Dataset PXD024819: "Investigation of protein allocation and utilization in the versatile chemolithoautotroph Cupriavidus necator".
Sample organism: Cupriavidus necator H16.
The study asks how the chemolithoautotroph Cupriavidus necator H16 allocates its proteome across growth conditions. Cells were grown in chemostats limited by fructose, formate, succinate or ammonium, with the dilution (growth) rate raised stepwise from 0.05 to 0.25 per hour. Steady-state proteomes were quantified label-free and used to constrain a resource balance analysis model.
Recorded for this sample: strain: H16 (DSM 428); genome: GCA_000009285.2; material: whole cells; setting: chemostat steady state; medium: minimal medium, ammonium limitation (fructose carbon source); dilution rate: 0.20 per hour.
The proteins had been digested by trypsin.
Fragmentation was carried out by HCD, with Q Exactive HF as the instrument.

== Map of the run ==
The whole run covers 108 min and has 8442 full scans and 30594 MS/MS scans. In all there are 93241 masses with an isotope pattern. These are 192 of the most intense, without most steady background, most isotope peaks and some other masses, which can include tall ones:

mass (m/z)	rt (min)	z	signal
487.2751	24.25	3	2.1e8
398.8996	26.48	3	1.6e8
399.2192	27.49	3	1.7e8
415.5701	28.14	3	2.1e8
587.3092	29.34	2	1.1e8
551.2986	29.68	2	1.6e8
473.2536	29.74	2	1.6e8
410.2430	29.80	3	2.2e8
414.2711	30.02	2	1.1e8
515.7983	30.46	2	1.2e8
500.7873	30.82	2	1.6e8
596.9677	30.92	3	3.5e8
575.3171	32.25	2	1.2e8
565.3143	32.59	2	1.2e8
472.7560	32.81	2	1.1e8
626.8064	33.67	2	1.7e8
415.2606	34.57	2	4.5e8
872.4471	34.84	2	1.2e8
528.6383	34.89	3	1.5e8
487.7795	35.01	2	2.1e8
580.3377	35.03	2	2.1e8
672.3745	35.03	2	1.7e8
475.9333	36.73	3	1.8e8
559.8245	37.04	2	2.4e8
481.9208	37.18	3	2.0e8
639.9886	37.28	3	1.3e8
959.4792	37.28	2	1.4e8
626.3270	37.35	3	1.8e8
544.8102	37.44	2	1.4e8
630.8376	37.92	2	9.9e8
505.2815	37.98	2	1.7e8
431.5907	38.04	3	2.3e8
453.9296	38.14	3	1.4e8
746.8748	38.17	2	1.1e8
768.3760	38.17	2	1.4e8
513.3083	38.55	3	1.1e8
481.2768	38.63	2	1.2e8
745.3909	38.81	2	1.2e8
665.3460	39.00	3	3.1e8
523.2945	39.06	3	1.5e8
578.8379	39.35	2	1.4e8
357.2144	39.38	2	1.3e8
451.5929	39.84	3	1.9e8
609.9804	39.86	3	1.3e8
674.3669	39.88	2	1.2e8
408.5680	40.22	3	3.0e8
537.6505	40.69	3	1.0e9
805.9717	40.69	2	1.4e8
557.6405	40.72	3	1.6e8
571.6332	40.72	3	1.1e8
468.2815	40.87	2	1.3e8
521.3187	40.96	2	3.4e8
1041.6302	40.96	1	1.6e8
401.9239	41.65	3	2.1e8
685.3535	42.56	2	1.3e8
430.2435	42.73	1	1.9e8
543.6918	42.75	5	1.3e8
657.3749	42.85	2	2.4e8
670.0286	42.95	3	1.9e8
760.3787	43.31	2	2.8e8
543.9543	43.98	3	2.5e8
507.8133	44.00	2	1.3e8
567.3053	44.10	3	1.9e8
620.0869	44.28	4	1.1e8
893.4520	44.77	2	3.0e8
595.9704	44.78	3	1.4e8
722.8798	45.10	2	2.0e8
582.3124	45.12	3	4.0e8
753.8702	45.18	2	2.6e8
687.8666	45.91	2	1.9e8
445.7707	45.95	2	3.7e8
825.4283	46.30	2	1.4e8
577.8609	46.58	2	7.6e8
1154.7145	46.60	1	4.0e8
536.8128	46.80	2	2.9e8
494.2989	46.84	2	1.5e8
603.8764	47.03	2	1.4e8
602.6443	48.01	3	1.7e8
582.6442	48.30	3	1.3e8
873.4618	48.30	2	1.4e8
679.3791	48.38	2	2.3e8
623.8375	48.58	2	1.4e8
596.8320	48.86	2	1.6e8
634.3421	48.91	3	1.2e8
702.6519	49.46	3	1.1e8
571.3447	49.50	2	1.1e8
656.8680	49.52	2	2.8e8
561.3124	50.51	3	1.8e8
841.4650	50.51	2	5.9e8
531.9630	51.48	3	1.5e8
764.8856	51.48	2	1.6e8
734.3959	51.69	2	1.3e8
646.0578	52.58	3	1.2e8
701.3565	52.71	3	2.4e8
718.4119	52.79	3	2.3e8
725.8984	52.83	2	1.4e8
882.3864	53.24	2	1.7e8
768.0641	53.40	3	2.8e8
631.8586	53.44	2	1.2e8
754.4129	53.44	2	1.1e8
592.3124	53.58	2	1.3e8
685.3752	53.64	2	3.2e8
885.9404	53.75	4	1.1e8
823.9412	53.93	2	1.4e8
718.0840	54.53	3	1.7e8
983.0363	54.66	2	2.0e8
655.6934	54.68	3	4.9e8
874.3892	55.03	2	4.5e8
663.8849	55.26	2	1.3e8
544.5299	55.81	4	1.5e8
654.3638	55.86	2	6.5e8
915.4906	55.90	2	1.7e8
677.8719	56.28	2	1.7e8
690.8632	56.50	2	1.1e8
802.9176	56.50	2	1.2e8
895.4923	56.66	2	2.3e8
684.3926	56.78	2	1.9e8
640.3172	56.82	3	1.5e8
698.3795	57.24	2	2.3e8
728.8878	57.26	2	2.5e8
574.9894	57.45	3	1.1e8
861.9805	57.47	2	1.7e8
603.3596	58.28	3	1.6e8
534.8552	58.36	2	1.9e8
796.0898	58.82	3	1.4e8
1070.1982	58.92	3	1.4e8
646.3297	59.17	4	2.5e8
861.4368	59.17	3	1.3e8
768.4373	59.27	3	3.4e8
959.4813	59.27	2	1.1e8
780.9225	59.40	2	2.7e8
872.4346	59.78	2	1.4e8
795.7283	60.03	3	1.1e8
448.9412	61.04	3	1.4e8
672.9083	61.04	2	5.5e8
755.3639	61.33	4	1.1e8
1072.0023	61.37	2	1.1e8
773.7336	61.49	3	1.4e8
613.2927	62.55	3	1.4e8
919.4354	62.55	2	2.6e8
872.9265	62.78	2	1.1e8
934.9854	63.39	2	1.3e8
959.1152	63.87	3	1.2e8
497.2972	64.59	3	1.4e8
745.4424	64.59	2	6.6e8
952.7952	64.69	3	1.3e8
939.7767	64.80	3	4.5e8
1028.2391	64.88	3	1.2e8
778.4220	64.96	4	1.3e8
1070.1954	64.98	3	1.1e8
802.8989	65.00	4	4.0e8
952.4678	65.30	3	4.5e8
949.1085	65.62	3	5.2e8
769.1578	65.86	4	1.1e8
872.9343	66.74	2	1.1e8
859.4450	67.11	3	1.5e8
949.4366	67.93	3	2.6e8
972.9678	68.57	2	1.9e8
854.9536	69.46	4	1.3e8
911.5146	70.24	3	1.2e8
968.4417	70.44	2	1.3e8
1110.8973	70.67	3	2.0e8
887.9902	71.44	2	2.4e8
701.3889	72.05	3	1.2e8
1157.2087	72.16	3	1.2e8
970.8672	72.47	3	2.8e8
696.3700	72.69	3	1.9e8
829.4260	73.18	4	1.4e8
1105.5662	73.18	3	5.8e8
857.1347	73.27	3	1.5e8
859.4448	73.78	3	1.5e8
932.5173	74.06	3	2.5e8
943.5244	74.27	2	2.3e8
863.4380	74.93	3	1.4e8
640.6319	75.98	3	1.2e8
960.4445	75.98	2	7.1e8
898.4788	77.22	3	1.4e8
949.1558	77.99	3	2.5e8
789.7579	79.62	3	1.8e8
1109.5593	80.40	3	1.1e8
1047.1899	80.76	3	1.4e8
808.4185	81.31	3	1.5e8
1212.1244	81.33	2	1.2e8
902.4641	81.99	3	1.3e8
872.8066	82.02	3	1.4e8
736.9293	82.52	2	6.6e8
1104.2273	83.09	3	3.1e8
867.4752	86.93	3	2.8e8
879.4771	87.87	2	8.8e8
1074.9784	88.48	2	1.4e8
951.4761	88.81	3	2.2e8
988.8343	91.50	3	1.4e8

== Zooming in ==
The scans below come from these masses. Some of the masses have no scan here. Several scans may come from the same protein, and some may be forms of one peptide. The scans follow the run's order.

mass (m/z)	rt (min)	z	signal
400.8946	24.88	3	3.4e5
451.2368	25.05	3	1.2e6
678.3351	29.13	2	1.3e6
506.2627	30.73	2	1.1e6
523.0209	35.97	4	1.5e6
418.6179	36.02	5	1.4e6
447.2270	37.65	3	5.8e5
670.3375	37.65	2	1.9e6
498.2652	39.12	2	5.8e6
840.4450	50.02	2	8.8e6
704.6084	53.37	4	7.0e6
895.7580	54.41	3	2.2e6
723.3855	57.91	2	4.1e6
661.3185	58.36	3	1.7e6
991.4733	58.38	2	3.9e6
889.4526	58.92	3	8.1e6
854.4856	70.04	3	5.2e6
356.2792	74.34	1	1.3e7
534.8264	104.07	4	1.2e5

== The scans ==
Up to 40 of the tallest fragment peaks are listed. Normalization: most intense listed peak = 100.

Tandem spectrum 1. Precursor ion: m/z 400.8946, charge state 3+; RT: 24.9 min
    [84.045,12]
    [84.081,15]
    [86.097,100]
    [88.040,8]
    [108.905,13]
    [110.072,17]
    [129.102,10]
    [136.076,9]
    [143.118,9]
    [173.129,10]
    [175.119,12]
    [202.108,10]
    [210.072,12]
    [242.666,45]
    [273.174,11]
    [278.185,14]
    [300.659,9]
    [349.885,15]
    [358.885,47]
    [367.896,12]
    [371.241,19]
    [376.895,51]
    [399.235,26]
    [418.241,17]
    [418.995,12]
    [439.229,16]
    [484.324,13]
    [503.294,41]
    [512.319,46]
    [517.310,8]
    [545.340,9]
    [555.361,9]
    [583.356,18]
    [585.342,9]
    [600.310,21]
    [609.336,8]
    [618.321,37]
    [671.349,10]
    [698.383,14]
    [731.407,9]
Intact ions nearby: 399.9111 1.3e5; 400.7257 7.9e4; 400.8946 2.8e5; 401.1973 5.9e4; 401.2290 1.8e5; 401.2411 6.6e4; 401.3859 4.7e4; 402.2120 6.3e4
Ion assignments: 503.294 = y5 | 618.321 = y6 | 399.235 = b3 | 512.319 = b4 | 583.356 = b5 | 698.383 = b6 | 600.310 = y6-H2O | 300.659 = y6-H2O²⁺ | 671.349 = y7-H2O | 371.241 = a3 | 484.324 = a4 | 555.361 = a5 | 84.045 = Imm-E-H2O | 86.097 = Imm-L/I | 88.040 = Imm-D
ID: IREIADTGRLG
Confidence in the match: 90%
Source protein: DUF1857 family protein (H16_A2121, Q0K9V1)

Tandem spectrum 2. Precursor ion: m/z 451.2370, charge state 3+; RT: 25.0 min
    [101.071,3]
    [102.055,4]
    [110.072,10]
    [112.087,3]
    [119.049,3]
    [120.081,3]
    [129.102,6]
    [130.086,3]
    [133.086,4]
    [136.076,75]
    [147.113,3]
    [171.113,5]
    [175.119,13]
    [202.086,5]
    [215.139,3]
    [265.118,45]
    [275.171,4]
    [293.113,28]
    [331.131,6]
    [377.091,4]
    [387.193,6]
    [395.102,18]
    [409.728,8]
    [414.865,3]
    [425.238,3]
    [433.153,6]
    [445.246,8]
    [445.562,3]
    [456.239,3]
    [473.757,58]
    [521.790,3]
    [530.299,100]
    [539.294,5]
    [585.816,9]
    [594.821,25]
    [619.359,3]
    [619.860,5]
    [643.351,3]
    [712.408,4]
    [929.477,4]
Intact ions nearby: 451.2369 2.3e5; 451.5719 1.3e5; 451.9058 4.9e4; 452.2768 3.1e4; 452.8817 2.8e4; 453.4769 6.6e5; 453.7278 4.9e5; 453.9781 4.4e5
Ion assignments: 175.119 = y1 | 409.728 = y7²⁺ | 445.246 = y8²⁺ | 473.757 = y9²⁺ | 530.299 = y10²⁺ | 594.821 = y11²⁺ | 293.113 = b2 | 643.351 = y5-NH3 | 929.477 = y9-NH3 | 521.790 = y10-NH3²⁺ | 585.816 = y11-H2O²⁺ | 265.118 = a2 | 445.562 = parent-NH3³⁺ | 171.113 = internal IG | 102.055 = Imm-E | 112.087 = Imm-R-NH3 | 136.076 = Imm-Y
ID: YEIGAGTSEIRR
Confidence in the match: 99%
Source protein: Isovaleryl-CoA dehydrogenase, mitochondrial (ivd1, Q0KFA2)

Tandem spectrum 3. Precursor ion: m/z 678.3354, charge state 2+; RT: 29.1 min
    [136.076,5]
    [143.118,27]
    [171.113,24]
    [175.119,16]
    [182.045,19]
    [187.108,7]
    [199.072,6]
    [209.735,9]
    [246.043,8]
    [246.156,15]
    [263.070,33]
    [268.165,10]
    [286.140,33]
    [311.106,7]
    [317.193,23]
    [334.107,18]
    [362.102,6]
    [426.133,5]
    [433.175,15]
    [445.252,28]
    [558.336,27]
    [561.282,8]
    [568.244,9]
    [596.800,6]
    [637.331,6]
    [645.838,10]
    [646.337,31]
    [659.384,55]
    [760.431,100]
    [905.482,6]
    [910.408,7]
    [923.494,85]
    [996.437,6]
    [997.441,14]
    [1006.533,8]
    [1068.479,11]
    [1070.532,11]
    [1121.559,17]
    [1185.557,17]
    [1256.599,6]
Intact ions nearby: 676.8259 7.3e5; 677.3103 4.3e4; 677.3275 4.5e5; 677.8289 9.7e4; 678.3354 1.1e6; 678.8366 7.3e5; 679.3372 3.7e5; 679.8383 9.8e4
Ion assignments: 175.119 = y1 | 246.156 = y2 | 317.193 = y3 | 445.252 = y4 | 558.336 = y5 | 659.384 = y6 | 760.431 = y7 | 923.494 = y8 | 1070.532 = y9 | 1185.557 = y10 | 1256.599 = y11 | 171.113 = b2 | 286.140 = b3 | 433.175 = b4 | 905.482 = y8-H2O | 1006.533 = y9-CH4SO | 1121.559 = y10-CH4SO | 143.118 = a2 | 646.337 = parent-CH4SO²⁺ | 263.070 = internal DM[+15.9949] | 311.106 = internal M[+15.9949]Y | 334.107 = internal ADM[+15.9949] | 426.133 = internal DM[+15.9949]Y | 136.076 = Imm-Y
ID: VADM[+15.9949]YTTLQAAR
Confidence in the match: 99%
Source protein: Isovaleryl-CoA dehydrogenase, mitochondrial (ivd1, Q0KFA2)

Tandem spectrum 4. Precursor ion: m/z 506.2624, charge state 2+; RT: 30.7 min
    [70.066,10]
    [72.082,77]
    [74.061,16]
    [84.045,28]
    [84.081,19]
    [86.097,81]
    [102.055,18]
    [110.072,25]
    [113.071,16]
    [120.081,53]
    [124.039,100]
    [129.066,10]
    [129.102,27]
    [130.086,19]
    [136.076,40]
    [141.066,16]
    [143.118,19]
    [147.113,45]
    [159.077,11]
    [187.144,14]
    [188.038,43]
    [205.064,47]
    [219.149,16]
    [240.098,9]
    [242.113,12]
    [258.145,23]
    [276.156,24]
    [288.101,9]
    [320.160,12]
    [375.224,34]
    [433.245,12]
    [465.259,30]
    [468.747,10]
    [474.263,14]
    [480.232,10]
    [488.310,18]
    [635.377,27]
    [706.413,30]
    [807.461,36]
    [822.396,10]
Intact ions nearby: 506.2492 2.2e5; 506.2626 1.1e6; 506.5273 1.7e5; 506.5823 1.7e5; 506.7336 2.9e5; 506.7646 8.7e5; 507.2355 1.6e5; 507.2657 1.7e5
Ion assignments: 147.113 = y1 | 276.156 = y2 | 375.224 = y3 | 488.310 = y4 | 635.377 = y5 | 706.413 = y6 | 807.461 = y7 | 205.064 = b2 | 129.102 = y1-H2O | 130.086 = y1-NH3 | 258.145 = y2-H2O | 468.747 = y8-H2O²⁺ | 141.066 = b2-CH4SO | 242.113 = b3-CH4SO | 288.101 = b3-H2O | 474.263 = parent-CH4SO²⁺ | 320.160 = internal TAF | 433.245 = internal TAFI | 72.082 = Imm-V | 74.061 = Imm-T | 84.045 = Imm-E-H2O | 84.081 = Imm-K-NH3 | 86.097 = Imm-L/I | 102.055 = Imm-E | 120.081 = Imm-F
ID: GM[+15.9949]TAFIVEK
Confidence in the match: 99%
Source protein: Isovaleryl-CoA dehydrogenase, mitochondrial (ivd1, Q0KFA2)

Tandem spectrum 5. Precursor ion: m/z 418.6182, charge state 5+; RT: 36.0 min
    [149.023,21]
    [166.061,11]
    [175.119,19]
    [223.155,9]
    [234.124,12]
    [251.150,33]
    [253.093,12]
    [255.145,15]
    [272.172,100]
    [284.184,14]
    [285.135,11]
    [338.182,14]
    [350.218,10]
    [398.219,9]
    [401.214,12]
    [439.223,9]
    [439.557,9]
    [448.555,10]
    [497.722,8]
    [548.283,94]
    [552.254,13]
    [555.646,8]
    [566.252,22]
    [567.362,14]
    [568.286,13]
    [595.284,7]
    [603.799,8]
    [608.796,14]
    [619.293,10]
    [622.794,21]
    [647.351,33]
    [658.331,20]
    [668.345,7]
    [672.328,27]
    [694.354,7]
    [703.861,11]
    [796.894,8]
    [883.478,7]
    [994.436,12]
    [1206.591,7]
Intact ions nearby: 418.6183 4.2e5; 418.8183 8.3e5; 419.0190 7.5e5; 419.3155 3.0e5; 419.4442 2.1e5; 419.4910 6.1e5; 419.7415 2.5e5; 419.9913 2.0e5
Ion assignments: 175.119 = y1 | 272.172 = y2 | 401.214 = y3 | 548.283 = y4 | 647.351 = y5 | 883.478 = y7 | 568.286 = y9²⁺ | 668.345 = y11²⁺ | 703.861 = y12²⁺ | 796.894 = y14²⁺ | 350.218 = b3 | 1206.591 = b11 | 603.799 = b11²⁺ | 672.328 = b12²⁺ | 448.555 = b12³⁺ | 255.145 = y2-NH3 | 223.155 = internal LH-CO | 251.150 = internal LH | 253.093 = internal HD | 285.135 = internal HF | 338.182 = internal SIH | 398.219 = internal LHF
ID: VLHFGEASIHDHVVFEPR
Confidence in the match: 99%
Source protein: DUF1857 family protein (H16_A2121, Q0K9V1)

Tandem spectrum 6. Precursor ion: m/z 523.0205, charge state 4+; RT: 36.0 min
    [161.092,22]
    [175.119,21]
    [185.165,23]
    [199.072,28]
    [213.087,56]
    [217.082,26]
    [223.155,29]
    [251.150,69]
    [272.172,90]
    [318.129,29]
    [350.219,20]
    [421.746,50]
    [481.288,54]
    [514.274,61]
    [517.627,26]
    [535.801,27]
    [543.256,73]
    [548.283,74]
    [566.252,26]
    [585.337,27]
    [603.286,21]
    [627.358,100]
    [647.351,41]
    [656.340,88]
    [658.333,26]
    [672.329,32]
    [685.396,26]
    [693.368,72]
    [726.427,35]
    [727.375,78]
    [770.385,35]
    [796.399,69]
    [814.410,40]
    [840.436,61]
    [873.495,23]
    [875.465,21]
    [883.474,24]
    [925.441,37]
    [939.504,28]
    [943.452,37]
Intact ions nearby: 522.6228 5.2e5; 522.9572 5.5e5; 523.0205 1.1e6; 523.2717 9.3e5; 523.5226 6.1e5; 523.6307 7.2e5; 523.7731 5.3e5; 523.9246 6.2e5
The same neutral mass as scan 5, at another charge and at about the same time. Shared peaks include that scan's b3, b12²⁺, y1, y2, y4, y5 and y7.
Ion assignments: 175.119 = y1 | 272.172 = y2 | 548.283 = y4 | 647.351 = y5 | 883.474 = y7 | 350.219 = b3 | 672.329 = b12²⁺ | 185.165 = a2
ID: VLHFGEASIHDHVVFEPR
Confidence in the match: 90%
Source protein: DUF1857 family protein (H16_A2121, Q0K9V1)

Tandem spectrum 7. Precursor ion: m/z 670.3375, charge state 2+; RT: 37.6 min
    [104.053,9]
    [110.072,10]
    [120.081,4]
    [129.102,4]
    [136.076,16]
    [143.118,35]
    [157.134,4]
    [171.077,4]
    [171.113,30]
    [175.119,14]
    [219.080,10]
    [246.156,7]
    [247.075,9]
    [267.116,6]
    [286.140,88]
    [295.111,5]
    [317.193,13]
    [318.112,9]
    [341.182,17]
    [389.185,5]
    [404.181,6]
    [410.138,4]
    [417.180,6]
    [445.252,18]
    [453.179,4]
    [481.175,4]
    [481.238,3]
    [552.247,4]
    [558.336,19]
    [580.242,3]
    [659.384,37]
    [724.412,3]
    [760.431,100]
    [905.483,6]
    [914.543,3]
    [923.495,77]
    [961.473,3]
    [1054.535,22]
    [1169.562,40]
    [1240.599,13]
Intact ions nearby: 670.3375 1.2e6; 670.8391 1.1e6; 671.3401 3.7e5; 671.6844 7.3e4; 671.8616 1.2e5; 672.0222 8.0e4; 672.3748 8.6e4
Relative to scan 3, the neutral mass is about 16.00 Da lighter. The peaks in common include scan 3's y1, y2, y3, y4, y5, y6, y7 and y8. Shifted by that mass: scan 3's b4 to 417.180, y9 to 1054.535, y10 to 1169.562, y11 to 1240.599.
Ion assignments: 175.119 = y1 | 246.156 = y2 | 317.193 = y3 | 445.252 = y4 | 558.336 = y5 | 659.384 = y6 | 760.431 = y7 | 923.495 = y8 | 1054.535 = y9 | 1169.562 = y10 | 1240.599 = y11 | 171.113 = b2 | 286.140 = b3 | 417.180 = b4 | 580.242 = b5 | 905.483 = y8-H2O | 143.118 = a2 | 389.185 = a4 | 552.247 = a5 | 219.080 = internal DM-CO | 247.075 = internal DM | 267.116 = internal MY-CO | 295.111 = internal MY | 318.112 = internal ADM | 410.138 = internal DMY | 481.175 = internal ADMY | 104.053 = Imm-M | 136.076 = Imm-Y
ID: VADMYTTLQAAR
Confidence in the match: 99%
Source protein: Isovaleryl-CoA dehydrogenase, mitochondrial (ivd1, Q0KFA2)

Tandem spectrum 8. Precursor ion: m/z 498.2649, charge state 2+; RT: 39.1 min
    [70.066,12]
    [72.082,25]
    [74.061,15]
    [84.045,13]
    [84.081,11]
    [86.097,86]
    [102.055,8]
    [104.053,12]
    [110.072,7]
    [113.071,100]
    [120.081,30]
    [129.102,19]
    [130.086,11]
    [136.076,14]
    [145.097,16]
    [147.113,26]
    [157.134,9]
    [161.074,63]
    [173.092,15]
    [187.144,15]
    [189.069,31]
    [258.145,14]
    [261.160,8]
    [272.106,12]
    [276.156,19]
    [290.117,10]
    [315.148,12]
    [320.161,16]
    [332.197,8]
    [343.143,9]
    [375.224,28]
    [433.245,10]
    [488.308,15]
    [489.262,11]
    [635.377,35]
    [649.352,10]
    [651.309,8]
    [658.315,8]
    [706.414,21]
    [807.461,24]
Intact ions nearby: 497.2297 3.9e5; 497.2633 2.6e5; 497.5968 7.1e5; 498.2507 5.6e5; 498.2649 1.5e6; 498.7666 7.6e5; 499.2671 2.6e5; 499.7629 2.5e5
Relative to scan 4, the neutral mass is about 16.00 Da lighter. Recurring here: scan 4's y1, y2, y3, y4, y5, y6 and y7. Shifted by that mass: that scan's b2 to 189.069.
Ion assignments: 147.113 = y1 | 276.156 = y2 | 375.224 = y3 | 488.308 = y4 | 635.377 = y5 | 706.414 = y6 | 807.461 = y7 | 189.069 = b2 | 290.117 = b3 | 129.102 = y1-H2O | 130.086 = y1-NH3 | 258.145 = y2-H2O | 272.106 = b3-H2O | 343.143 = b4-H2O | 161.074 = a2 | 489.262 = parent-H2O²⁺ | 145.097 = internal TA-CO | 173.092 = internal TA | 261.160 = internal FI | 320.161 = internal TAF | 332.197 = internal AFI | 433.245 = internal TAFI | 72.082 = Imm-V | 74.061 = Imm-T | 84.045 = Imm-E-H2O | 84.081 = Imm-K-NH3 | 86.097 = Imm-L/I | 102.055 = Imm-E | 104.053 = Imm-M | 120.081 = Imm-F
ID: GMTAFIVEK
Confidence in the match: 99%
Source protein: Isovaleryl-CoA dehydrogenase, mitochondrial (ivd1, Q0KFA2)

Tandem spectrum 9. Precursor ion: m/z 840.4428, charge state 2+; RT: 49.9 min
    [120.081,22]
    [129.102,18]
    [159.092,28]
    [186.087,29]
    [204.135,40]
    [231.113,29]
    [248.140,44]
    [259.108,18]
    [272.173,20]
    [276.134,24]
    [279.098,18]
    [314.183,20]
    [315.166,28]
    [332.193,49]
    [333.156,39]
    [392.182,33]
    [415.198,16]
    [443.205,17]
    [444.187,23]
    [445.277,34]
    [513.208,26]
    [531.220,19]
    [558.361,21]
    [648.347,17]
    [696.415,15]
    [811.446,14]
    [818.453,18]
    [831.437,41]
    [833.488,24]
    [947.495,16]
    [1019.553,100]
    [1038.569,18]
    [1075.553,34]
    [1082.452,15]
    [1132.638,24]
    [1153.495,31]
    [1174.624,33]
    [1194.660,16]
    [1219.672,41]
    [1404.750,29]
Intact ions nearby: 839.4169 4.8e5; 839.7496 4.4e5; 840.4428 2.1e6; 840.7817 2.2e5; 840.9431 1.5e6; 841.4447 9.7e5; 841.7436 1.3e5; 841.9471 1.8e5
Ion assignments: 204.135 = y2 | 332.193 = y3 | 445.277 = y4 | 558.361 = y5 | 833.488 = y7 | 1019.553 = y9 | 1132.638 = y10 | 1219.672 = y11 | 1404.750 = y13 | 276.134 = b2 | 333.156 = b3 | 129.102 = y1-H2O | 314.183 = y3-H2O | 315.166 = y3-NH3 | 259.108 = b2-NH3 | 443.205 = b4-H2O | 444.187 = b4-NH3 | 531.220 = b5-NH3 | 248.140 = a2 | 831.437 = parent-H2O²⁺ | 186.087 = internal GQ | 120.081 = Imm-F
ID: QFGQSIGEFQLIQGK
Confidence in the match: 99%
Source protein: Isovaleryl-CoA dehydrogenase, mitochondrial (ivd1, Q0KFA2)
Likely interfering peptide: YDLIVQEAVYVNPR, 2+, precursor 839.94. Ions: 272.173 = y2 | 279.098 = b2 | 392.182 = b3 | 648.347 = y5 | 818.453 = y7 | 947.495 = y8 | 1075.553 = y9 | 1174.624 = y10

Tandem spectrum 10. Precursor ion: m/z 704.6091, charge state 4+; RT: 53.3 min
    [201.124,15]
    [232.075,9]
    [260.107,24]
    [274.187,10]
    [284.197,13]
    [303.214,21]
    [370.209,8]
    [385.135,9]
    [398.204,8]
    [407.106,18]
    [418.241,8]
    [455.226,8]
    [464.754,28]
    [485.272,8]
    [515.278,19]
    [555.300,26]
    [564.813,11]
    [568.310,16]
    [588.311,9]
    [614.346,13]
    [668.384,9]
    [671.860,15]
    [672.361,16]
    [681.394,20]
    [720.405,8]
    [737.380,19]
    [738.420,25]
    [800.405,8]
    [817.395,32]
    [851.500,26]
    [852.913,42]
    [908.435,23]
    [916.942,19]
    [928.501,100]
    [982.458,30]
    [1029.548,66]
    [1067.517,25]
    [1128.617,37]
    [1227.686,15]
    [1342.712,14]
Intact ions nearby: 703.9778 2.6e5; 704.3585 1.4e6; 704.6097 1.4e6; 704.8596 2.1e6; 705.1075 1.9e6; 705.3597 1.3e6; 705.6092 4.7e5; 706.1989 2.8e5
Ion assignments: 303.214 = y2 | 418.241 = y3 | 555.300 = y4 | 668.384 = y5 | 928.501 = y7 | 464.754 = y7²⁺ | 1029.548 = y8 | 515.278 = y8²⁺ | 1128.617 = y9 | 564.813 = y9²⁺ | 1227.686 = y10 | 614.346 = y10²⁺ | 1342.712 = y11 | 671.860 = y11²⁺ | 737.380 = y12²⁺ | 817.395 = y13²⁺ | 852.913 = y14²⁺ | 916.942 = y15²⁺ | 982.458 = y16²⁺ | 1067.517 = y18²⁺ | 284.197 = b3 | 485.272 = b6 | 681.394 = b8 | 738.420 = b9 | 851.500 = b10 | 908.435 = y15-NH3²⁺ | 720.405 = b9-H2O | 201.124 = internal LS | 232.075 = internal AC[+57.0215] | 260.107 = internal MQ | 407.106 = internal C[+57.0215]MD | 672.361 = y11²⁺ iso1
ID: AVLSGGPVGIMQAC[+57.0215]MDVVTPYIHDRK via the M+1 peak
Confidence in the match: 99%
Source protein: Isovaleryl-CoA dehydrogenase, mitochondrial (ivd1, Q0KFA2)

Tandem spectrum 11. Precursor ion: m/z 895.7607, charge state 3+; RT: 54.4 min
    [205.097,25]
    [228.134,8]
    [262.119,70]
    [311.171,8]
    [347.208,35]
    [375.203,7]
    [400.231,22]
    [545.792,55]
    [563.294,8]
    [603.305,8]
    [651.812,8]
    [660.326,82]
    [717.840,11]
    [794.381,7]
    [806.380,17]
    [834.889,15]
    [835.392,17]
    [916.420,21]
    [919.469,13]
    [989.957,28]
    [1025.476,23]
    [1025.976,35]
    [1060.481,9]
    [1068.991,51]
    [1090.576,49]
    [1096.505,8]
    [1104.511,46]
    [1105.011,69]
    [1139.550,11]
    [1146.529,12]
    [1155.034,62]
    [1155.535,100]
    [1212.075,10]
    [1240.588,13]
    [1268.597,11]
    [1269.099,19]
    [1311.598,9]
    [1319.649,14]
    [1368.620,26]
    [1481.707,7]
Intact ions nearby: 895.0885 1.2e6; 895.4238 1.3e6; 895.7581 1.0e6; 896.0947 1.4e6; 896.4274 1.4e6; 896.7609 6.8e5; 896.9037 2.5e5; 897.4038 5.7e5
Ion assignments: 400.231 = y4 | 563.294 = y5 | 806.380 = y7 | 919.469 = y8 | 1139.550 = y10 | 1311.598 = y12 | 1368.620 = y13 | 1481.707 = y14 | 1155.535 = y22-NH3²⁺ | 228.134 = internal LGG
ID: ATWM[+15.9949]AGETVQILGGN[+0.9840]GYINEYPAGR
Confidence in the match: 85%
Source protein: Isovaleryl-CoA dehydrogenase, mitochondrial (ivd1, Q0KFA2)

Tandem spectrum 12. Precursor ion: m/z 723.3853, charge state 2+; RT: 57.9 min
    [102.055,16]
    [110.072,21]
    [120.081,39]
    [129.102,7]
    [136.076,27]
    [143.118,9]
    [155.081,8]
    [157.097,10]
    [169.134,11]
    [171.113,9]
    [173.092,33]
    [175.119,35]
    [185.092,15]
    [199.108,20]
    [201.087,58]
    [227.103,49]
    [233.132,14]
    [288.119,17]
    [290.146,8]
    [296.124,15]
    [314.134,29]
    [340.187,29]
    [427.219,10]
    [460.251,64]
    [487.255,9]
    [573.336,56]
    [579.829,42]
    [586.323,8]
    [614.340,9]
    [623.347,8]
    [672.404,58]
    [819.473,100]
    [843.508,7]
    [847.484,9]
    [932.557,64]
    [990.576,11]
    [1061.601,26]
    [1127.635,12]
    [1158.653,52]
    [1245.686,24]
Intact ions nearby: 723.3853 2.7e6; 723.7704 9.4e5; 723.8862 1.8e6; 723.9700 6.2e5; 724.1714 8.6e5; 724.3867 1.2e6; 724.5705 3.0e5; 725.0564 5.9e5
Ion assignments: 175.119 = y1 | 290.146 = y2 | 460.251 = y4 | 573.336 = y5 | 672.404 = y6 | 819.473 = y7 | 932.557 = y8 | 1061.601 = y9 | 1158.653 = y10 | 579.829 = y10²⁺ | 1245.686 = y11 | 623.347 = y11²⁺ | 201.087 = b2 | 288.119 = b3 | 614.340 = y11-H2O²⁺ | 173.092 = a2 | 143.118 = internal LG-CO | 157.097 = internal SP-CO | 171.113 = internal LG | 185.092 = internal SP | 199.108 = internal PE-CO | 227.103 = internal PE | 296.124 = internal ESP-H2O | 314.134 = internal ESP | 340.187 = internal PEL | 427.219 = internal SPEL | 487.255 = internal PELF | 586.323 = internal PELFV | 102.055 = Imm-E | 120.081 = Imm-F
ID: AESPELFVLGLDR
Confidence in the match: 99%
Source protein: DUF1857 family protein (H16_A2121, Q0K9V1)

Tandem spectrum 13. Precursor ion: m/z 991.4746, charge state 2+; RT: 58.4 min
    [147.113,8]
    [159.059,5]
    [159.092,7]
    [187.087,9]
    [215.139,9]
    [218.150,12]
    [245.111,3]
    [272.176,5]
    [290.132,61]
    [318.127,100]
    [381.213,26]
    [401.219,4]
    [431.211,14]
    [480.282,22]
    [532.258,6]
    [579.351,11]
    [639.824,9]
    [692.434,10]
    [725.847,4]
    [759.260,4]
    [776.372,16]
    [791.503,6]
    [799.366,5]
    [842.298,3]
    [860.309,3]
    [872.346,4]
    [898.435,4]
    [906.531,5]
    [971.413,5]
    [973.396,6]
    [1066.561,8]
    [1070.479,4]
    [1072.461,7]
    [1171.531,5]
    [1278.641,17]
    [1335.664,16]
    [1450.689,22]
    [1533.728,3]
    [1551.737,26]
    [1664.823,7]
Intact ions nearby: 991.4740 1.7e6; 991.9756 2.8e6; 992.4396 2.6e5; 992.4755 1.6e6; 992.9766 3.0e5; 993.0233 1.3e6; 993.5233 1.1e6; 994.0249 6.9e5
Ion assignments: 147.113 = y1 | 218.150 = y2 | 381.213 = y3 | 480.282 = y4 | 579.351 = y5 | 692.434 = y6 | 791.503 = y7 | 906.531 = y8 | 1066.561 = y9 | 1278.641 = y11 | 639.824 = y11²⁺ | 1335.664 = y12 | 1450.689 = y13 | 725.847 = y13²⁺ | 1551.737 = y14 | 776.372 = y14²⁺ | 1664.823 = y15 | 318.127 = b2 | 431.211 = b3 | 532.258 = b4 | 1533.728 = y14-H2O | 290.132 = a2 | 215.139 = internal IT | 401.219 = internal WIT | 159.092 = Imm-W
ID: MWITN[+0.9840]GPDC[+57.0215]DVLVVYAK
Confidence in the match: 99%
Source protein: Isovaleryl-CoA dehydrogenase, mitochondrial (ivd1, Q0KFA2)

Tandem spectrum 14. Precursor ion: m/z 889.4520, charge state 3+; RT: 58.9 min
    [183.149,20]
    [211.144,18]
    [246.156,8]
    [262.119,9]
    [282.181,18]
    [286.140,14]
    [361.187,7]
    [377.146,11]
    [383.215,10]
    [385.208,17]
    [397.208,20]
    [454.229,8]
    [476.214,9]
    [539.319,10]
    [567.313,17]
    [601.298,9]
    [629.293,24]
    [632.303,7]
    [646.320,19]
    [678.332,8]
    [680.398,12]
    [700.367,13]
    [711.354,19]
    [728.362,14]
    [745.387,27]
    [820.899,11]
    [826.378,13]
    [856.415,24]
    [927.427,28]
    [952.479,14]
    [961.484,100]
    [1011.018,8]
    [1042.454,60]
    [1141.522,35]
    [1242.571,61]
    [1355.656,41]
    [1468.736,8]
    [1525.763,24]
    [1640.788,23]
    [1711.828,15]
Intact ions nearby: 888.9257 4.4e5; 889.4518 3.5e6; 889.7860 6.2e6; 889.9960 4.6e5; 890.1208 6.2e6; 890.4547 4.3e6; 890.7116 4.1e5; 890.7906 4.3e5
Ion assignments: 246.156 = y2 | 383.215 = y3 | 711.354 = y6 | 826.378 = y7 | 927.427 = y8 | 1042.454 = y9 | 1141.522 = y10 | 1242.571 = y11 | 1355.656 = y12 | 678.332 = y12²⁺ | 1468.736 = y13 | 1525.763 = y14 | 1640.788 = y15 | 820.899 = y15²⁺ | 1711.828 = y16 | 856.415 = y16²⁺ | 961.484 = y18²⁺ | 1011.018 = y19²⁺ | 385.208 = b4 | 646.320 = b6 | 745.387 = b7 | 952.479 = y18-H2O²⁺ | 629.293 = b6-NH3 | 728.362 = b7-NH3 | 183.149 = internal PI-CO | 211.144 = internal PI | 262.119 = internal FN | 282.181 = internal PIA | 286.140 = internal GLD | 361.187 = internal FNV | 377.146 = internal DFN | 397.208 = internal PIAN[+0.9840] | 454.229 = internal PIAN[+0.9840]G | 476.214 = internal DFNV | 567.313 = internal PIAN[+0.9840]GI
ID: VGLDFNVPIAN[+0.9840]GILTVDTDEQAHAR
Confidence in the match: 98%
Source protein: 6,7-dimethyl-8-ribityllumazine synthase (ribH, Q0K7T9)

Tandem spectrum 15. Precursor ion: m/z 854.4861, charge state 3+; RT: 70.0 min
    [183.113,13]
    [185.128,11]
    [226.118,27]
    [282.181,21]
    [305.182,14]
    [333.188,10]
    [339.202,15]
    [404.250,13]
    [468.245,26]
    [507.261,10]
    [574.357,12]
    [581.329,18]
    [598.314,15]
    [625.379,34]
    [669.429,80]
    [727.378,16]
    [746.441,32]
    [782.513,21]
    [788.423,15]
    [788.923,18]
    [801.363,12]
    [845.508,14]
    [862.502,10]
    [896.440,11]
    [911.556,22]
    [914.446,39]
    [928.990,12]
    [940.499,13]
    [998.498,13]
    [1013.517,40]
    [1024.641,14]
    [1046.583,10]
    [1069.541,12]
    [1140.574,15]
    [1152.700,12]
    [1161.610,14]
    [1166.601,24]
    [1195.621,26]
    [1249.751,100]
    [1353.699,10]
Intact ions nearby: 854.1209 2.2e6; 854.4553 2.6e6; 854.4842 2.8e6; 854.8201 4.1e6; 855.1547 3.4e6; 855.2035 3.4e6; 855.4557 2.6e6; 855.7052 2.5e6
Ion assignments: 669.429 = y6 | 782.513 = y7 | 911.556 = y8 | 1024.641 = y9 | 1152.700 = y11 | 1249.751 = y12 | 625.379 = y12²⁺ | 801.363 = b8 | 914.446 = b9 | 1013.517 = b10 | 896.440 = b9-H2O | 1195.621 = b12-H2O | 185.128 = internal AL | 226.118 = internal PGA | 282.181 = internal PLA | 339.202 = internal PGAL | 468.245 = internal PGALE | 581.329 = internal PGALEI
ID: LGVEGEDTLVVTVPGALEIPLALQK
Confidence in the match: 90%
Source protein: 6,7-dimethyl-8-ribityllumazine synthase (ribH, Q0K7T9)
Likely interfering peptide: AGEWVLAIGSPFGLDNSVTAGIVSAK, 3+, precursor 853.79. Ions: 305.182 = y3 | 404.250 = y4 | 574.357 = y6 | 727.378 = b7 | 746.441 = y8 | 845.508 = y9 | 1046.583 = y11 | 1161.610 = y12

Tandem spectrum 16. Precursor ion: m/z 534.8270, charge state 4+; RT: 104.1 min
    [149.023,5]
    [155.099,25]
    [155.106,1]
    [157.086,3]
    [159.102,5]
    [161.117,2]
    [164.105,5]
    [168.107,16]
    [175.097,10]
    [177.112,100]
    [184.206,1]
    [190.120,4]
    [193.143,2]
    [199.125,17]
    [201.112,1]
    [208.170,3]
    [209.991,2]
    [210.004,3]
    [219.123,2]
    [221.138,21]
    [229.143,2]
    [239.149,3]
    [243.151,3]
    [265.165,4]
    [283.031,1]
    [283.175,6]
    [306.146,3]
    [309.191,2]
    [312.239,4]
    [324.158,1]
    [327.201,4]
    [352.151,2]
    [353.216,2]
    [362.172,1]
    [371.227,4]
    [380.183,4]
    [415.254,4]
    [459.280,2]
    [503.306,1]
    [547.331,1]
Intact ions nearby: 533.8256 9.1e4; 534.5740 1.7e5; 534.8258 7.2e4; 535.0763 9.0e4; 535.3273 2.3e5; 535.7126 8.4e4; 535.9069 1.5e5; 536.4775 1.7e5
Ion assignments: nothing assigned
ID: not identified

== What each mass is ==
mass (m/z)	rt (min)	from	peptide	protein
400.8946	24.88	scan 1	IREIADTGRLG	DUF1857 family protein (Q0K9V1)
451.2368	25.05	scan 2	YEIGAGTSEIRR	ivd1
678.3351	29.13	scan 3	VADM[+15.9949]YTTLQAAR	ivd1
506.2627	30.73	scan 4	GM[+15.9949]TAFIVEK	ivd1
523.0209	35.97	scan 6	VLHFGEASIHDHVVFEPR	DUF1857 family protein (Q0K9V1)
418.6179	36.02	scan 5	VLHFGEASIHDHVVFEPR	DUF1857 family protein (Q0K9V1)
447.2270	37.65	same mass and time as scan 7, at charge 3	VADMYTTLQAAR	ivd1
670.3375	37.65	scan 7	VADMYTTLQAAR	ivd1
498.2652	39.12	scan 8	GMTAFIVEK	ivd1
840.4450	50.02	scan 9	QFGQSIGEFQLIQGK	ivd1
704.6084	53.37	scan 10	AVLSGGPVGIMQAC[+57.0215]MDVVTPYIHDRK via the M+1 peak	ivd1
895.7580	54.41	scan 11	ATWM[+15.9949]AGETVQILGGN[+0.9840]GYINEYPAGR	ivd1
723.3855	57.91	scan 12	AESPELFVLGLDR	DUF1857 family protein (Q0K9V1)
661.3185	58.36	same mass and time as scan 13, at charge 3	MWITN[+0.9840]GPDC[+57.0215]DVLVVYAK	ivd1
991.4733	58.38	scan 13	MWITN[+0.9840]GPDC[+57.0215]DVLVVYAK	ivd1
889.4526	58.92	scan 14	VGLDFNVPIAN[+0.9840]GILTVDTDEQAHAR	ribH
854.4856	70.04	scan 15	LGVEGEDTLVVTVPGALEIPLALQK	ribH
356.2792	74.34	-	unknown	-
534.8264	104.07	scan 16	unknown	-

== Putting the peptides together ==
- Scans 1, 5, 6 and 12: 3 peptides of DUF1857 family protein (H16_A2121, Q0K9V1). These scans cover residues 35-47, 61-78 and 148-158 of its 158 residues.
- Scans 2, 3, 4, 7, 8, 9, 10, 11 and 13: 7 peptides of Isovaleryl-CoA dehydrogenase, mitochondrial (ivd1, Q0KFA2). These scans cover residues 161-177, 186-194, 250-302, 338-362 and 370-381 of its 393 residues.
- Scans 14 and 15: 2 peptides of 6,7-dimethyl-8-ribityllumazine synthase (ribH, Q0K7T9). These scans cover residues 43-67 and 105-129 of its 166 residues.